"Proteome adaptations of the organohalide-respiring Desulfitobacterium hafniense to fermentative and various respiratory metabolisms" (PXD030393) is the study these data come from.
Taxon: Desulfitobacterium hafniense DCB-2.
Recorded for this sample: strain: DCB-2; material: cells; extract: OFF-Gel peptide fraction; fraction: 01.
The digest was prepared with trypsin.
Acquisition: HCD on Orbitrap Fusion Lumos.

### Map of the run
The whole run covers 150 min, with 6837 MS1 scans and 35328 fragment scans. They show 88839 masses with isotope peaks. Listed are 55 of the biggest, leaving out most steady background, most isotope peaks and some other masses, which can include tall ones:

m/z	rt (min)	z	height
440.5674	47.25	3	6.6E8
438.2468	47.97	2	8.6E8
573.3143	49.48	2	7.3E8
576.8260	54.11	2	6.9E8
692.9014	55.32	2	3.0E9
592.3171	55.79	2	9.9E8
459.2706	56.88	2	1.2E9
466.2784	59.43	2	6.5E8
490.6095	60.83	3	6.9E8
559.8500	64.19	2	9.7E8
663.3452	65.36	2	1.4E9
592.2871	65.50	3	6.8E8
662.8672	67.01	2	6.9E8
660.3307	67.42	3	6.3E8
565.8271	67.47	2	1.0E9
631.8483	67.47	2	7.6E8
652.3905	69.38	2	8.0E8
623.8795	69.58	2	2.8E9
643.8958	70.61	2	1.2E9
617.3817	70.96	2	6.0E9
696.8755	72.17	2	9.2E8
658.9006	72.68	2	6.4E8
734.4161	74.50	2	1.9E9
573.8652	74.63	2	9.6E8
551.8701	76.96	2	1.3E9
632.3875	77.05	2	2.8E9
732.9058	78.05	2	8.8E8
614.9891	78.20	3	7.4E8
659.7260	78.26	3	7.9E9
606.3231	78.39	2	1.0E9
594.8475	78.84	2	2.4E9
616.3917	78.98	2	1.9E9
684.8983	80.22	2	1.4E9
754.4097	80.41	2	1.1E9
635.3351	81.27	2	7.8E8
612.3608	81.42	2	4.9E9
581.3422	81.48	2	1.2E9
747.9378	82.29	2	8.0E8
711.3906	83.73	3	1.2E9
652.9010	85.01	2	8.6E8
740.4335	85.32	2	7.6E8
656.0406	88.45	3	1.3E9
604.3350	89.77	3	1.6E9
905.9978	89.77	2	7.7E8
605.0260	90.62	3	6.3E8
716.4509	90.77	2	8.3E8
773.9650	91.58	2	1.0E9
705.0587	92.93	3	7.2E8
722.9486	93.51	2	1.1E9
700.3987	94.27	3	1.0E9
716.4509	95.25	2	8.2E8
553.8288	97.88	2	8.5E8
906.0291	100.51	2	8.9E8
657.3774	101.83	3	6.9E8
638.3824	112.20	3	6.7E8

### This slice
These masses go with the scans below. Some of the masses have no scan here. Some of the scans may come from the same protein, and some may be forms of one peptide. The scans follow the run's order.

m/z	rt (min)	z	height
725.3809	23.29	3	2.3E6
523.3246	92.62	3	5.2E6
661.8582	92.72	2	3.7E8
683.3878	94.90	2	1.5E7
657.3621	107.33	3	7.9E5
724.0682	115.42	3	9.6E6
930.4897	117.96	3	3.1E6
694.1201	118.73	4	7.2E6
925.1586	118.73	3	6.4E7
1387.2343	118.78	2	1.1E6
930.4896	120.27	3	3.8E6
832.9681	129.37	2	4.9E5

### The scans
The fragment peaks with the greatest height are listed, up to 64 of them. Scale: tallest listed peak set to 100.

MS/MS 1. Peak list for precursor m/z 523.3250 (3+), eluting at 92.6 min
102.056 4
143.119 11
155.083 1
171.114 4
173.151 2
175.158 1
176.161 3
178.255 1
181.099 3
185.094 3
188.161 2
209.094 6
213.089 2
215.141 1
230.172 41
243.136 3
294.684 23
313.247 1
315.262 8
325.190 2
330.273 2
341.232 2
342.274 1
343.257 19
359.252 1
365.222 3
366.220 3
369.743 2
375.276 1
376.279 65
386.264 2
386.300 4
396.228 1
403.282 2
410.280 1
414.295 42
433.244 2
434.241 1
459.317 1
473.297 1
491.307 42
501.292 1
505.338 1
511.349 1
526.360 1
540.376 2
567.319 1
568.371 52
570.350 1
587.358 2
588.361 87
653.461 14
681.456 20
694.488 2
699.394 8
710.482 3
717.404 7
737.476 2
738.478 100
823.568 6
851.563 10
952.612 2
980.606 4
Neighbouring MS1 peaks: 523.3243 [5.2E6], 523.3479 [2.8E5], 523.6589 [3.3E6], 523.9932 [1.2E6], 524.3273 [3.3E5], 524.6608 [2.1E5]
Assignments: imm. E at 102.056, int(GL-CO) at 143.119, int(PG) at 155.083, int(GL) at 171.114, int(PD-CO) at 185.094, int(PD) at 213.089, int(LE-CO) at 215.141, tag ion at 230.172, int(LE) at 243.136, y3(2+) at 294.684, a1 at 315.262, int(PGLG) at 325.190, b1 at 343.257, y1-NH3 at 359.252, y1 at 376.279, a2 at 386.300, b2 at 414.295, y2-H2O at 473.297, y2 at 491.307, b3 at 511.349, a4 at 540.376, int(PGLGLE) at 567.319, b4 at 568.371, y3-H2O at 570.350, y3 at 588.361, a5 at 653.461, b5 at 681.456, y4-H2O at 699.394, a6 at 710.482, y4 at 717.404, b6 at 738.478, a7 at 823.568, b7 at 851.563, a8 at 952.612, b8 at 980.606
First choice: [+229.1629]-IAPGLGLEPDK[+229.1629] (prob. 0.99)
Source protein: Aldehyde oxidase and xanthine dehydrogenase molybdopterin binding (Dhaf_3146, B8G1B6)

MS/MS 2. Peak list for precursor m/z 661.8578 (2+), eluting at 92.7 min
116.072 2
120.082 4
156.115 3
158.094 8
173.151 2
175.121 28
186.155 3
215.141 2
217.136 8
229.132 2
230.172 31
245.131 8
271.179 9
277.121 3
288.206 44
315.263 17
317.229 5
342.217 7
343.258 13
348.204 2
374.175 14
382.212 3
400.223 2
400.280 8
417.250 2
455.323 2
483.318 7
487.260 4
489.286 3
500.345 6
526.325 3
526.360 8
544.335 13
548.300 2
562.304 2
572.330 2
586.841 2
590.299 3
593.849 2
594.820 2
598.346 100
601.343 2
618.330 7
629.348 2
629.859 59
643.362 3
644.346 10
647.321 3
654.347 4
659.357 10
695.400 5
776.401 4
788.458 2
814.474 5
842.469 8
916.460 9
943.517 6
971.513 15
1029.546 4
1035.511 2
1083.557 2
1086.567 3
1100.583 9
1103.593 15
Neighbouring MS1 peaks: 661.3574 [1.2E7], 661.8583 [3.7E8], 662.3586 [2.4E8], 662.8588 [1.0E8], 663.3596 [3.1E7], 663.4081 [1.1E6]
Assignments: imm. F at 120.082, y1-NH3 at 158.094, y1 at 175.121, tag ion at 230.172, y2-NH3 at 271.179, y2 at 288.206, a1 at 315.263, b1 at 343.258, int(PFE) at 374.175, y3-NH3 at 400.223, b2 at 400.280, y3 at 417.250, b3-CH4SO at 483.318, int(PFEL) at 487.260, b4-CH4SO at 598.346, p-CH4SO(2+) at 629.859, y5-H2O at 643.362, y5-NH3 at 644.346, b5-CH4SO at 695.400, y6 at 776.401, b6-CH4SO at 842.469, y8-CH4SO at 916.460, b7-CH4SO at 971.513, b7 at 1035.511
First choice: [+229.1629]-LGM[+15.9949]DPFELR (prob. 0.99)
Source protein: Aldehyde oxidase and xanthine dehydrogenase molybdopterin binding (Dhaf_3146, B8G1B6)

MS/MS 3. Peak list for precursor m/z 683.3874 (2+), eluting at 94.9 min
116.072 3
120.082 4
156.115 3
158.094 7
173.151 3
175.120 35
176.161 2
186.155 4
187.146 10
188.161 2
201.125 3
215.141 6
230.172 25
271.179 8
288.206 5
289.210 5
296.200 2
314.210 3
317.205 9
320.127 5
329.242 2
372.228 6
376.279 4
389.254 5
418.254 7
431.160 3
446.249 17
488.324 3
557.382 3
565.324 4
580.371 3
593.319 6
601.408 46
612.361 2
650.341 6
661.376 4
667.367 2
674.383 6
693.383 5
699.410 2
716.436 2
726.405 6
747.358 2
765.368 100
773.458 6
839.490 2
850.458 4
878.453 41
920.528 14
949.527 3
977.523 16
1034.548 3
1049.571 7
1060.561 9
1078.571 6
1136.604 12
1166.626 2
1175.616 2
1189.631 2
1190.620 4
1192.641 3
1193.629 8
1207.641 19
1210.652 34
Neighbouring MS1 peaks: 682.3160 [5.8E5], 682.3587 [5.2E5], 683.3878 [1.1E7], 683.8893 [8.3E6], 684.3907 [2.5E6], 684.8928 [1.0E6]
Assignments: imm. F at 120.082, y1-NH3 at 158.094, y1 at 175.120, int(TL-CO) at 187.146, int(VT) at 201.125, int(TL) at 215.141, tag ion at 230.172, y2-NH3 at 271.179, y2 at 288.206, a1 at 289.210, int(LVT-H2O) at 296.200, int(LVT) at 314.210, b1 at 317.205, int(FGD) at 320.127, y3-NH3 at 372.228, y3 at 389.254, a2 at 418.254, b2 at 446.249, y4 at 488.324, a3 at 565.324, b3 at 593.319, y5 at 601.408, b4 at 650.341, p-H2O(2+) at 674.383, y6-NH3 at 699.410, y6 at 716.436, b5-H2O at 747.358, b5 at 765.368, y7 at 773.458, a6 at 850.458, b6 at 878.453, y8 at 920.528, a7 at 949.527, b7 at 977.523, y9 at 1049.571, b8-H2O at 1060.561, b8 at 1078.571
First choice: [+229.1629]-SEFGDLVTLR (prob. 0.99)
Source protein: Aldehyde oxidase and xanthine dehydrogenase molybdopterin binding (Dhaf_3146, B8G1B6)

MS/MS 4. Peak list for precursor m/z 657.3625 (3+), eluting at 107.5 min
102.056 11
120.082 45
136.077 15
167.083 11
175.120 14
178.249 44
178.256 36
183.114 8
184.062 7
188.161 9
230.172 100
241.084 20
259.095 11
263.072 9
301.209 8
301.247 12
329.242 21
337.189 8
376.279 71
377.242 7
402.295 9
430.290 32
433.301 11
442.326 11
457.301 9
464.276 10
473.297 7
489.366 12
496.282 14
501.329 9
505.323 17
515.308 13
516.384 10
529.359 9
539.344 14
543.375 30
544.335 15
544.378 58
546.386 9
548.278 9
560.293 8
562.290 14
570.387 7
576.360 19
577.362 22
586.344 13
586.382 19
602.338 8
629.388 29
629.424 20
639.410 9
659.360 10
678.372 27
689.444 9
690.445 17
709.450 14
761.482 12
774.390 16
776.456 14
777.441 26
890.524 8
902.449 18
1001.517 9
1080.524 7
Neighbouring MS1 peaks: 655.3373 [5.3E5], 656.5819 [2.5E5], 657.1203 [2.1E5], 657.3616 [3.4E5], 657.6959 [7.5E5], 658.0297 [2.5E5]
Assignments: imm. E at 102.056, imm. F at 120.082, tag ion at 230.172, y1 at 376.279, b1 at 377.242, y2 at 505.323, y3 at 576.360, b4 at 678.372, y4 at 689.444, b5 at 777.441, b6 at 890.524
First choice: [+229.1629]-FATEVLM[+15.9949]DELAEK[+229.1629] (prob. 0.99)
Source protein: Aldehyde oxidase and xanthine dehydrogenase molybdopterin binding (Dhaf_3146, B8G1B6)

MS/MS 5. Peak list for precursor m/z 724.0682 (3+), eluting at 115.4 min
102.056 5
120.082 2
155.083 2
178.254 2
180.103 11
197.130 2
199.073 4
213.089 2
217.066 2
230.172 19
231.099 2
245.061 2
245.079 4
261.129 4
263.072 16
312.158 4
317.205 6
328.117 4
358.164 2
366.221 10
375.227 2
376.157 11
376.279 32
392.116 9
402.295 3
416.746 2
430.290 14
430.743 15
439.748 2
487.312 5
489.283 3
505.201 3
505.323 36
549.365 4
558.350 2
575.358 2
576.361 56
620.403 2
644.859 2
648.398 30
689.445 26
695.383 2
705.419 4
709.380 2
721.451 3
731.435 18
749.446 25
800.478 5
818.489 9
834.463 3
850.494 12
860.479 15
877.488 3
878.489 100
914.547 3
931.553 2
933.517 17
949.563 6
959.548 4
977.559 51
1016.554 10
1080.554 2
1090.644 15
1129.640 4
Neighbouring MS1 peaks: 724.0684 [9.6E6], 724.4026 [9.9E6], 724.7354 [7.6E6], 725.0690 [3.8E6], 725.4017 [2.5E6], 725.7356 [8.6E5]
Against scan 4, this peptide measures about 200.12 Da heavier. The peaks in common include scan 4's y1, y2, y3 and y4. Moved by the same mass: scan 4's b4 to 878.489 (b6 here), b5 to 977.559 (b7 here), b6 to 1090.644 (b8 here).
Assignments: imm. E at 102.056, imm. F at 120.082, int(TE-H2O) at 213.089, tag ion at 230.172, int(TE) at 231.099, int(DE) at 245.079, int(LM[+15.9949]) at 261.129, int(M[+15.9949]D) at 263.072, b1 at 317.205, int(DEL) at 358.164, int(LM[+15.9949]D) at 376.157, y1 at 376.279, int(M[+15.9949]DE) at 392.116, a2 at 402.295, b2 at 430.290, y2-H2O at 487.312, int(LM[+15.9949]DE) at 505.201, y2 at 505.323, a3 at 549.365, y3-H2O at 558.350, y3 at 576.361, a4 at 620.403, b4 at 648.398, y4 at 689.445, a5 at 721.451, b5-H2O at 731.435, b5 at 749.446, y5-H2O at 800.478, y5 at 818.489, a6 at 850.494, b6-H2O at 860.479, b6 at 878.489, y6 at 933.517, a7 at 949.563, b7-H2O at 959.548, b7 at 977.559, y7-CH4SO at 1016.554, y7 at 1080.554, b8 at 1090.644, y8-CH4SO at 1129.640
First choice: [+229.1629]-SLFATEVLM[+15.9949]DELAEK[+229.1629] (prob. 0.99)
Source protein: Aldehyde oxidase and xanthine dehydrogenase molybdopterin binding (Dhaf_3146, B8G1B6)

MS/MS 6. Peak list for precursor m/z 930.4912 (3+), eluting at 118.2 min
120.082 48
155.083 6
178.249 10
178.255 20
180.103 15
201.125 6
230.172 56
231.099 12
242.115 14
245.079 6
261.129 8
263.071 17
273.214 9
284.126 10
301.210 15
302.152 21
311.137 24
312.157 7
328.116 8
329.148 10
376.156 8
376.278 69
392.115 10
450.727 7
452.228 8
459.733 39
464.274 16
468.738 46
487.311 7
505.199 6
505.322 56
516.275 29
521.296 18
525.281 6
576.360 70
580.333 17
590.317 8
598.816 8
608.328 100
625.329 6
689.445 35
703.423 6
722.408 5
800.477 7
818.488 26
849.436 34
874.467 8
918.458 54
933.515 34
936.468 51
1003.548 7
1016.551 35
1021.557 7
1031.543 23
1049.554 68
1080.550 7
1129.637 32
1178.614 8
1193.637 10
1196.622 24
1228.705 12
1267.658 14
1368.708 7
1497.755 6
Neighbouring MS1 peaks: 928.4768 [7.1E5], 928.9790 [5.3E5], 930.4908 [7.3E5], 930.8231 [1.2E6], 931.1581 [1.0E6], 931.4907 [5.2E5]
Relative to scan 5, this peptide measures about 619.27 Da heavier. The peaks in common include that scan's y1, y2, y3, y4, y5, y6 and y7. Shifted by that mass: that scan's b1 to 936.468 (b7 here), b2 to 1049.554 (b8 here), b4 to 1267.658 (b10 here), b5 to 1368.708 (b11 here), b6 to 1497.755 (b12 here).
Assignments: imm. F at 120.082, int(SL) at 201.125, tag ion at 230.172, int(TE) at 231.099, int(P[+15.9949]Q) at 242.115, int(DE) at 245.079, int(LM[+15.9949]) at 261.129, int(M[+15.9949]D) at 263.071, a1 at 273.214, b1 at 301.210, int(SP[+15.9949]Q-H2O) at 311.137, int(SP[+15.9949]Q) at 329.148, int(LM[+15.9949]D) at 376.156, y1 at 376.278, int(M[+15.9949]DE) at 392.115, b2 at 464.274, y2-H2O at 487.311, int(LM[+15.9949]DE) at 505.199, y2 at 505.322, b3 at 521.296, y3 at 576.360, a4 at 580.333, b4-H2O at 590.317, b4 at 608.328, y4 at 689.445, y5-H2O at 800.477, y5 at 818.488, b6 at 849.436, b7-H2O at 918.458, y6 at 933.515, b7 at 936.468, y7-CH4SO at 1016.551, a8 at 1021.557, b8-H2O at 1031.543, b8 at 1049.554, y7 at 1080.550, y8-CH4SO at 1129.637, b9-H2O at 1178.614, y8 at 1193.637, b9 at 1196.622, y9-CH4SO at 1228.705, b10 at 1267.658, b11 at 1368.708, b12 at 1497.755
First choice: [+229.1629]-AYGSP[+15.9949]QSLFATEVLM[+15.9949]DELAEK[+229.1629] (prob. 0.75)
Source protein: Aldehyde oxidase and xanthine dehydrogenase molybdopterin binding (Dhaf_3146, B8G1B6), if the peptide is right

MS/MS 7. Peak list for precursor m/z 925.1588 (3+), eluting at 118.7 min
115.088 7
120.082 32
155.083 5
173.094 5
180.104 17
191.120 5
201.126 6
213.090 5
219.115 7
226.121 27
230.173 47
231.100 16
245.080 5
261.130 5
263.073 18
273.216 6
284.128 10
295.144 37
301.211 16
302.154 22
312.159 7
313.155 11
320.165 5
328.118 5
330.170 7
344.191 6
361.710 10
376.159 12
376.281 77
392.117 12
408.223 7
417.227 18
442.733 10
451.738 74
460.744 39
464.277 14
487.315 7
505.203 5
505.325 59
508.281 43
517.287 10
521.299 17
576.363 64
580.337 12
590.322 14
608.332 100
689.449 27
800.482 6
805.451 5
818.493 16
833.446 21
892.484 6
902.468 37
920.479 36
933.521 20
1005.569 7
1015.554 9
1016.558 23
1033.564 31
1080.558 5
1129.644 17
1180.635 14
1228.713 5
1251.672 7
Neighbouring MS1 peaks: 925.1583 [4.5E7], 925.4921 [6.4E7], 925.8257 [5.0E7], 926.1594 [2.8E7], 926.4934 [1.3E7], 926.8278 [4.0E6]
Against scan 5, the neutral mass is about 603.27 Da heavier. The peaks in common include that scan's y1, y2, y3, y4, y5, y6 and y7. Shifted by that mass: scan 5's b1 to 920.479 (b7 here), b2 to 1033.564 (b8 here), b4 to 1251.672 (b10 here).
Assignments: imm. F at 120.082, int(AT-H2O) at 155.083, int(AT) at 173.094, int(FA-CO) at 191.120, int(SL) at 201.126, int(TE-H2O) at 213.090, int(FA) at 219.115, int(PQ) at 226.121, tag ion at 230.173, int(TE) at 231.100, int(DE) at 245.080, int(LM[+15.9949]) at 261.130, int(M[+15.9949]D) at 263.073, a1 at 273.216, int(SPQ-H2O) at 295.144, b1 at 301.211, int(FAT-H2O) at 302.154, int(TEV-H2O) at 312.159, int(SPQ) at 313.155, int(FAT) at 320.165, int(TEV) at 330.170, int(LM[+15.9949]D) at 376.159, y1 at 376.281, int(M[+15.9949]DE) at 392.117, b2 at 464.277, y2-H2O at 487.315, int(LM[+15.9949]DE) at 505.203, y2 at 505.325, b3 at 521.299, y3 at 576.363, a4 at 580.337, b4-H2O at 590.322, b4 at 608.332, y4 at 689.449, y5-H2O at 800.482, a6 at 805.451, y5 at 818.493, b6 at 833.446, a7 at 892.484, b7-H2O at 902.468, b7 at 920.479, y6 at 933.521, a8 at 1005.569, b8-H2O at 1015.554, y7-CH4SO at 1016.558, b8 at 1033.564, y7 at 1080.558, y8-CH4SO at 1129.644, b9 at 1180.635, y9-CH4SO at 1228.713, b10 at 1251.672
First choice: [+229.1629]-AYGSPQSLFATEVLM[+15.9949]DELAEK[+229.1629] (prob. 0.99)
Source protein: Aldehyde oxidase and xanthine dehydrogenase molybdopterin binding (Dhaf_3146, B8G1B6)

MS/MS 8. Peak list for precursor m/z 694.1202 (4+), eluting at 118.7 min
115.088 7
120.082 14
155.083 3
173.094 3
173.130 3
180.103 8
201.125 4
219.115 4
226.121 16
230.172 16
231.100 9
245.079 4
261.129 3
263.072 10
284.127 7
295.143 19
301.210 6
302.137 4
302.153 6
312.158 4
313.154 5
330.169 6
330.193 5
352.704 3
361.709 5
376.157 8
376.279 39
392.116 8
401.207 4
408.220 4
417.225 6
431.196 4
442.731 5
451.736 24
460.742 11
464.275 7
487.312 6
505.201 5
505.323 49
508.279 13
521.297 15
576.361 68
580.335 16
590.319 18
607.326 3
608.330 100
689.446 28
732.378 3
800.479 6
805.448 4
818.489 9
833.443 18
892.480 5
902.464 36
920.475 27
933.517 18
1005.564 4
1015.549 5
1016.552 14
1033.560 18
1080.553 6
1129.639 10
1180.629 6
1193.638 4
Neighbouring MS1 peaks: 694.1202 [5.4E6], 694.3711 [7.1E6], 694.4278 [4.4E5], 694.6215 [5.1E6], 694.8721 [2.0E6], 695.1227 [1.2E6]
Same neutral mass as scan 7, at another charge and at about the same time. Shared peaks include that scan's b9, y1, y2, y3, y4, y5, y6 and y7.
Assignments: imm. F at 120.082, int(AT-H2O) at 155.083, int(AT) at 173.094, int(SL-CO) at 173.130, int(SL) at 201.125, int(FA) at 219.115, int(PQ) at 226.121, tag ion at 230.172, int(TE) at 231.100, int(DE) at 245.079, int(LM[+15.9949]) at 261.129, int(M[+15.9949]D) at 263.072, int(ATE-H2O) at 284.127, int(SPQ-H2O) at 295.143, b1 at 301.210, int(ATE) at 302.137, int(TEV-H2O) at 312.158, int(SPQ) at 313.154, int(TEV) at 330.169, int(LM[+15.9949]D) at 376.157, y1 at 376.279, int(M[+15.9949]DE) at 392.116, int(ATEV) at 401.207, b2 at 464.275, y2-H2O at 487.312, int(LM[+15.9949]DE) at 505.201, y2 at 505.323, b3 at 521.297, y3 at 576.361, a4 at 580.335, b4-H2O at 590.319, b4 at 608.330, y4 at 689.446, y5-H2O at 800.479, a6 at 805.448, y5 at 818.489, b6 at 833.443, a7 at 892.480, b7-H2O at 902.464, b7 at 920.475, y6 at 933.517, a8 at 1005.564, b8-H2O at 1015.549, y7-CH4SO at 1016.552, b8 at 1033.560, y7 at 1080.553, y8-CH4SO at 1129.639, b9 at 1180.629, y8 at 1193.638
First choice: [+229.1629]-AYGSPQSLFATEVLM[+15.9949]DELAEK[+229.1629] (prob. 0.99)
Source protein: Aldehyde oxidase and xanthine dehydrogenase molybdopterin binding (Dhaf_3146, B8G1B6)

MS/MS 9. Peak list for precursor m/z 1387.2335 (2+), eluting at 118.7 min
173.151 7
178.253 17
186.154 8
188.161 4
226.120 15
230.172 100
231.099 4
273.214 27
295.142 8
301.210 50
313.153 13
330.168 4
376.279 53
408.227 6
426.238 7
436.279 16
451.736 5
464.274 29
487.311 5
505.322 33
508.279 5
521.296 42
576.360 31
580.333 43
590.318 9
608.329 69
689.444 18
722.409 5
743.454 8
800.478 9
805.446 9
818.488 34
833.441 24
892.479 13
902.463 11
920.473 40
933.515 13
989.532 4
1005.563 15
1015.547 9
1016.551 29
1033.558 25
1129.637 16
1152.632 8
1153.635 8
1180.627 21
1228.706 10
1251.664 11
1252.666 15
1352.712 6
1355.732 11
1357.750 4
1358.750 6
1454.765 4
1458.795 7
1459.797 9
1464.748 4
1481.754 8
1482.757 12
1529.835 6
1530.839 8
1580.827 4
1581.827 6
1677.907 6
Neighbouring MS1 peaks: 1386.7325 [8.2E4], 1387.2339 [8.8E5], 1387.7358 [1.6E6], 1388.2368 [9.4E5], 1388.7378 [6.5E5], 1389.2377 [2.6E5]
The same neutral mass as scan 8, at another charge and at about the same time. Recurring here: that scan's b8, b9, y1, y2, y3, y4, y5 and y6.
Assignments: int(PQ) at 226.120, tag ion at 230.172, int(TE) at 231.099, a1 at 273.214, int(SPQ-H2O) at 295.142, b1 at 301.210, int(SPQ) at 313.153, int(TEV) at 330.168, y1 at 376.279, int(PQSL) at 426.238, a2 at 436.279, b2 at 464.274, y2-H2O at 487.311, y2 at 505.322, b3 at 521.296, y3 at 576.360, a4 at 580.333, b4-H2O at 590.318, b4 at 608.329, y4 at 689.444, y5-H2O at 800.478, a6 at 805.446, y5 at 818.488, b6 at 833.441, a7 at 892.479, b7-H2O at 902.463, b7 at 920.473, y6 at 933.515, a8 at 1005.563, b8-H2O at 1015.547, y7-CH4SO at 1016.551, b8 at 1033.558, y8-CH4SO at 1129.637, a9 at 1152.632, a9 M+1 at 1153.635, b9 at 1180.627, y9-CH4SO at 1228.706, b10 at 1251.664, b10 M+1 at 1252.666, b11 at 1352.712, y10-CH4SO at 1357.750, y10-CH4SO M+1 at 1358.750, y11-CH4SO at 1458.795, y11-CH4SO M+1 at 1459.797, b12 at 1481.754, b12 M+1 at 1482.757, y12-CH4SO at 1529.835, y12-CH4SO M+1 at 1530.839, b13 at 1580.827, b13 M+1 at 1581.827
First choice: [+229.1629]-AYGSPQSLFATEVLM[+15.9949]DELAEK[+229.1629] (prob. 0.99)
Source protein: Aldehyde oxidase and xanthine dehydrogenase molybdopterin binding (Dhaf_3146, B8G1B6)

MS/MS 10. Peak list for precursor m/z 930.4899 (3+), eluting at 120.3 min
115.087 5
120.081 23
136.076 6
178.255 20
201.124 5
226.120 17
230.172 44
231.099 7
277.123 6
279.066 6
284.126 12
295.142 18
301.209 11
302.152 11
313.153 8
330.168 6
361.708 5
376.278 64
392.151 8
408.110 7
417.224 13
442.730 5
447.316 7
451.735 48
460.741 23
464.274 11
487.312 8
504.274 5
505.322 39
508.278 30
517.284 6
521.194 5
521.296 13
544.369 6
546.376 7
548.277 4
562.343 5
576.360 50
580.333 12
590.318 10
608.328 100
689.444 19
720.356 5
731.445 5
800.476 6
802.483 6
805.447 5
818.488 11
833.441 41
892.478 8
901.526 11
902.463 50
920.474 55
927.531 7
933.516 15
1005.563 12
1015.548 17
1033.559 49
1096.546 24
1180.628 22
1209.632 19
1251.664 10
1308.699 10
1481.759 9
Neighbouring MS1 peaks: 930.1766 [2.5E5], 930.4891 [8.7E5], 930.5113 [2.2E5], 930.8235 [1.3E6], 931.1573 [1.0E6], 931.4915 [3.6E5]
Against scan 7, the neutral mass is about 15.99 Da heavier. Shared peaks include scan 7's b9, b10, y1, y2, y3, y4, y5 and y6. Shifted by that mass: scan 7's y7 to 1096.546.
Assignments: imm. F at 120.081, imm. Y at 136.076, int(SL) at 201.124, int(PQ) at 226.120, tag ion at 230.172, int(TE) at 231.099, int(LM[+31.9898]) at 277.123, int(M[+31.9898]D) at 279.066, int(SPQ-H2O) at 295.142, b1 at 301.209, int(SPQ) at 313.153, int(TEV) at 330.168, y1 at 376.278, int(LM[+31.9898]D) at 392.151, int(M[+31.9898]DE) at 408.110, b2 at 464.274, y2-H2O at 487.312, y2 at 505.322, int(LM[+31.9898]DE) at 521.194, b3 at 521.296, y3 at 576.360, a4 at 580.333, b4-H2O at 590.318, b4 at 608.328, y4 at 689.444, y5-H2O at 800.476, a6 at 805.447, y5 at 818.488, b6 at 833.441, a7 at 892.478, b7-H2O at 902.463, b7 at 920.474, y6 at 933.516, a8 at 1005.563, b8-H2O at 1015.548, b8 at 1033.559, y7 at 1096.546, b9 at 1180.628, y8 at 1209.632, b10 at 1251.664, y9 at 1308.699, b12 at 1481.759
First choice: [+229.1629]-AYGSPQSLFATEVLM[+31.9898]DELAEK[+229.1629] (prob. 0.90)
Source protein: Aldehyde oxidase and xanthine dehydrogenase molybdopterin binding (Dhaf_3146, B8G1B6)

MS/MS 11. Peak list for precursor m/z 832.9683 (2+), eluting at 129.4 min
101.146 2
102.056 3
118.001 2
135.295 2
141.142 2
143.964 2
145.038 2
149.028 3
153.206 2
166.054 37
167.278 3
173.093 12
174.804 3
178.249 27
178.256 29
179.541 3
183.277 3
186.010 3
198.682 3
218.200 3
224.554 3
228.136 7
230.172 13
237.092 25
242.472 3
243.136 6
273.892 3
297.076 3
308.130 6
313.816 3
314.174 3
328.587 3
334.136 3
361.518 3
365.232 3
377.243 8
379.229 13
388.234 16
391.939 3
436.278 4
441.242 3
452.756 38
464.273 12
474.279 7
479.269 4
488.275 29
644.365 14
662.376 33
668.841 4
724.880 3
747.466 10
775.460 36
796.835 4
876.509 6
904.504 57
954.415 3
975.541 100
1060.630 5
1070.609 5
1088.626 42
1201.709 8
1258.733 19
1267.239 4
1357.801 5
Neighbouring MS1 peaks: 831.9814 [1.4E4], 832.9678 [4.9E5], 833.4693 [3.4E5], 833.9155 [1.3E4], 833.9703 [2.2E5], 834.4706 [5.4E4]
Assignments: imm. E at 102.056, y1 at 166.054, y2-CH4SO at 173.093, int(GVA) at 228.136, tag ion at 230.172, y2 at 237.092, int(IE) at 243.136, y3 at 308.130, int(IEA) at 314.174, b1 at 377.243, a2 at 436.278, b2 at 464.273, b4-H2O at 644.365, b4 at 662.376, a5 at 747.466, b5 at 775.460, a6 at 876.509, b6 at 904.504, b7 at 975.541, a8 at 1060.630, b8-H2O at 1070.609, b8 at 1088.626, b9 at 1201.709, b10 at 1258.733, b11 at 1357.801
First choice: [+229.1629]-FSPTIEALLGVAAM[+15.9949] (prob. 0.99)
Source protein: Aldehyde oxidase and xanthine dehydrogenase molybdopterin binding (Dhaf_3146, B8G1B6)

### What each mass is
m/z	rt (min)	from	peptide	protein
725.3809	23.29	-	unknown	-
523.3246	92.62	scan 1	[+229.1629]-IAPGLGLEPDK[+229.1629]	Aldehyde oxidase and xanthine dehydrogenase molybdopterin binding (B8G1B6)
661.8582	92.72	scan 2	[+229.1629]-LGM[+15.9949]DPFELR	Aldehyde oxidase and xanthine dehydrogenase molybdopterin binding (B8G1B6)
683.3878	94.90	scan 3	[+229.1629]-SEFGDLVTLR	Aldehyde oxidase and xanthine dehydrogenase molybdopterin binding (B8G1B6)
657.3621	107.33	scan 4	[+229.1629]-FATEVLM[+15.9949]DELAEK[+229.1629]	Aldehyde oxidase and xanthine dehydrogenase molybdopterin binding (B8G1B6)
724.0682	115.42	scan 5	[+229.1629]-SLFATEVLM[+15.9949]DELAEK[+229.1629]	Aldehyde oxidase and xanthine dehydrogenase molybdopterin binding (B8G1B6)
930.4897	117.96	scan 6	[+229.1629]-AYGSP[+15.9949]QSLFATEVLM[+15.9949]DELAEK[+229.1629] (uncertain)	Aldehyde oxidase and xanthine dehydrogenase molybdopterin binding (B8G1B6), if the peptide is right
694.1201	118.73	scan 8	[+229.1629]-AYGSPQSLFATEVLM[+15.9949]DELAEK[+229.1629]	Aldehyde oxidase and xanthine dehydrogenase molybdopterin binding (B8G1B6)
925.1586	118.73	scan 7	[+229.1629]-AYGSPQSLFATEVLM[+15.9949]DELAEK[+229.1629]	Aldehyde oxidase and xanthine dehydrogenase molybdopterin binding (B8G1B6)
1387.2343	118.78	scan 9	[+229.1629]-AYGSPQSLFATEVLM[+15.9949]DELAEK[+229.1629]	Aldehyde oxidase and xanthine dehydrogenase molybdopterin binding (B8G1B6)
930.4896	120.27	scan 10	[+229.1629]-AYGSPQSLFATEVLM[+31.9898]DELAEK[+229.1629]	Aldehyde oxidase and xanthine dehydrogenase molybdopterin binding (B8G1B6)
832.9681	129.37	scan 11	[+229.1629]-FSPTIEALLGVAAM[+15.9949]	Aldehyde oxidase and xanthine dehydrogenase molybdopterin binding (B8G1B6)

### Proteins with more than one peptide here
- Scans 1, 2, 3, 4, 5, 7, 8, 9, 10 and 11: 7 peptides of Aldehyde oxidase and xanthine dehydrogenase molybdopterin binding (Dhaf_3146, B8G1B6). These scans cover residues 400-410, 426-439, 493-502 and 535-564 of its 910 residues. Scan 6 may belong here too.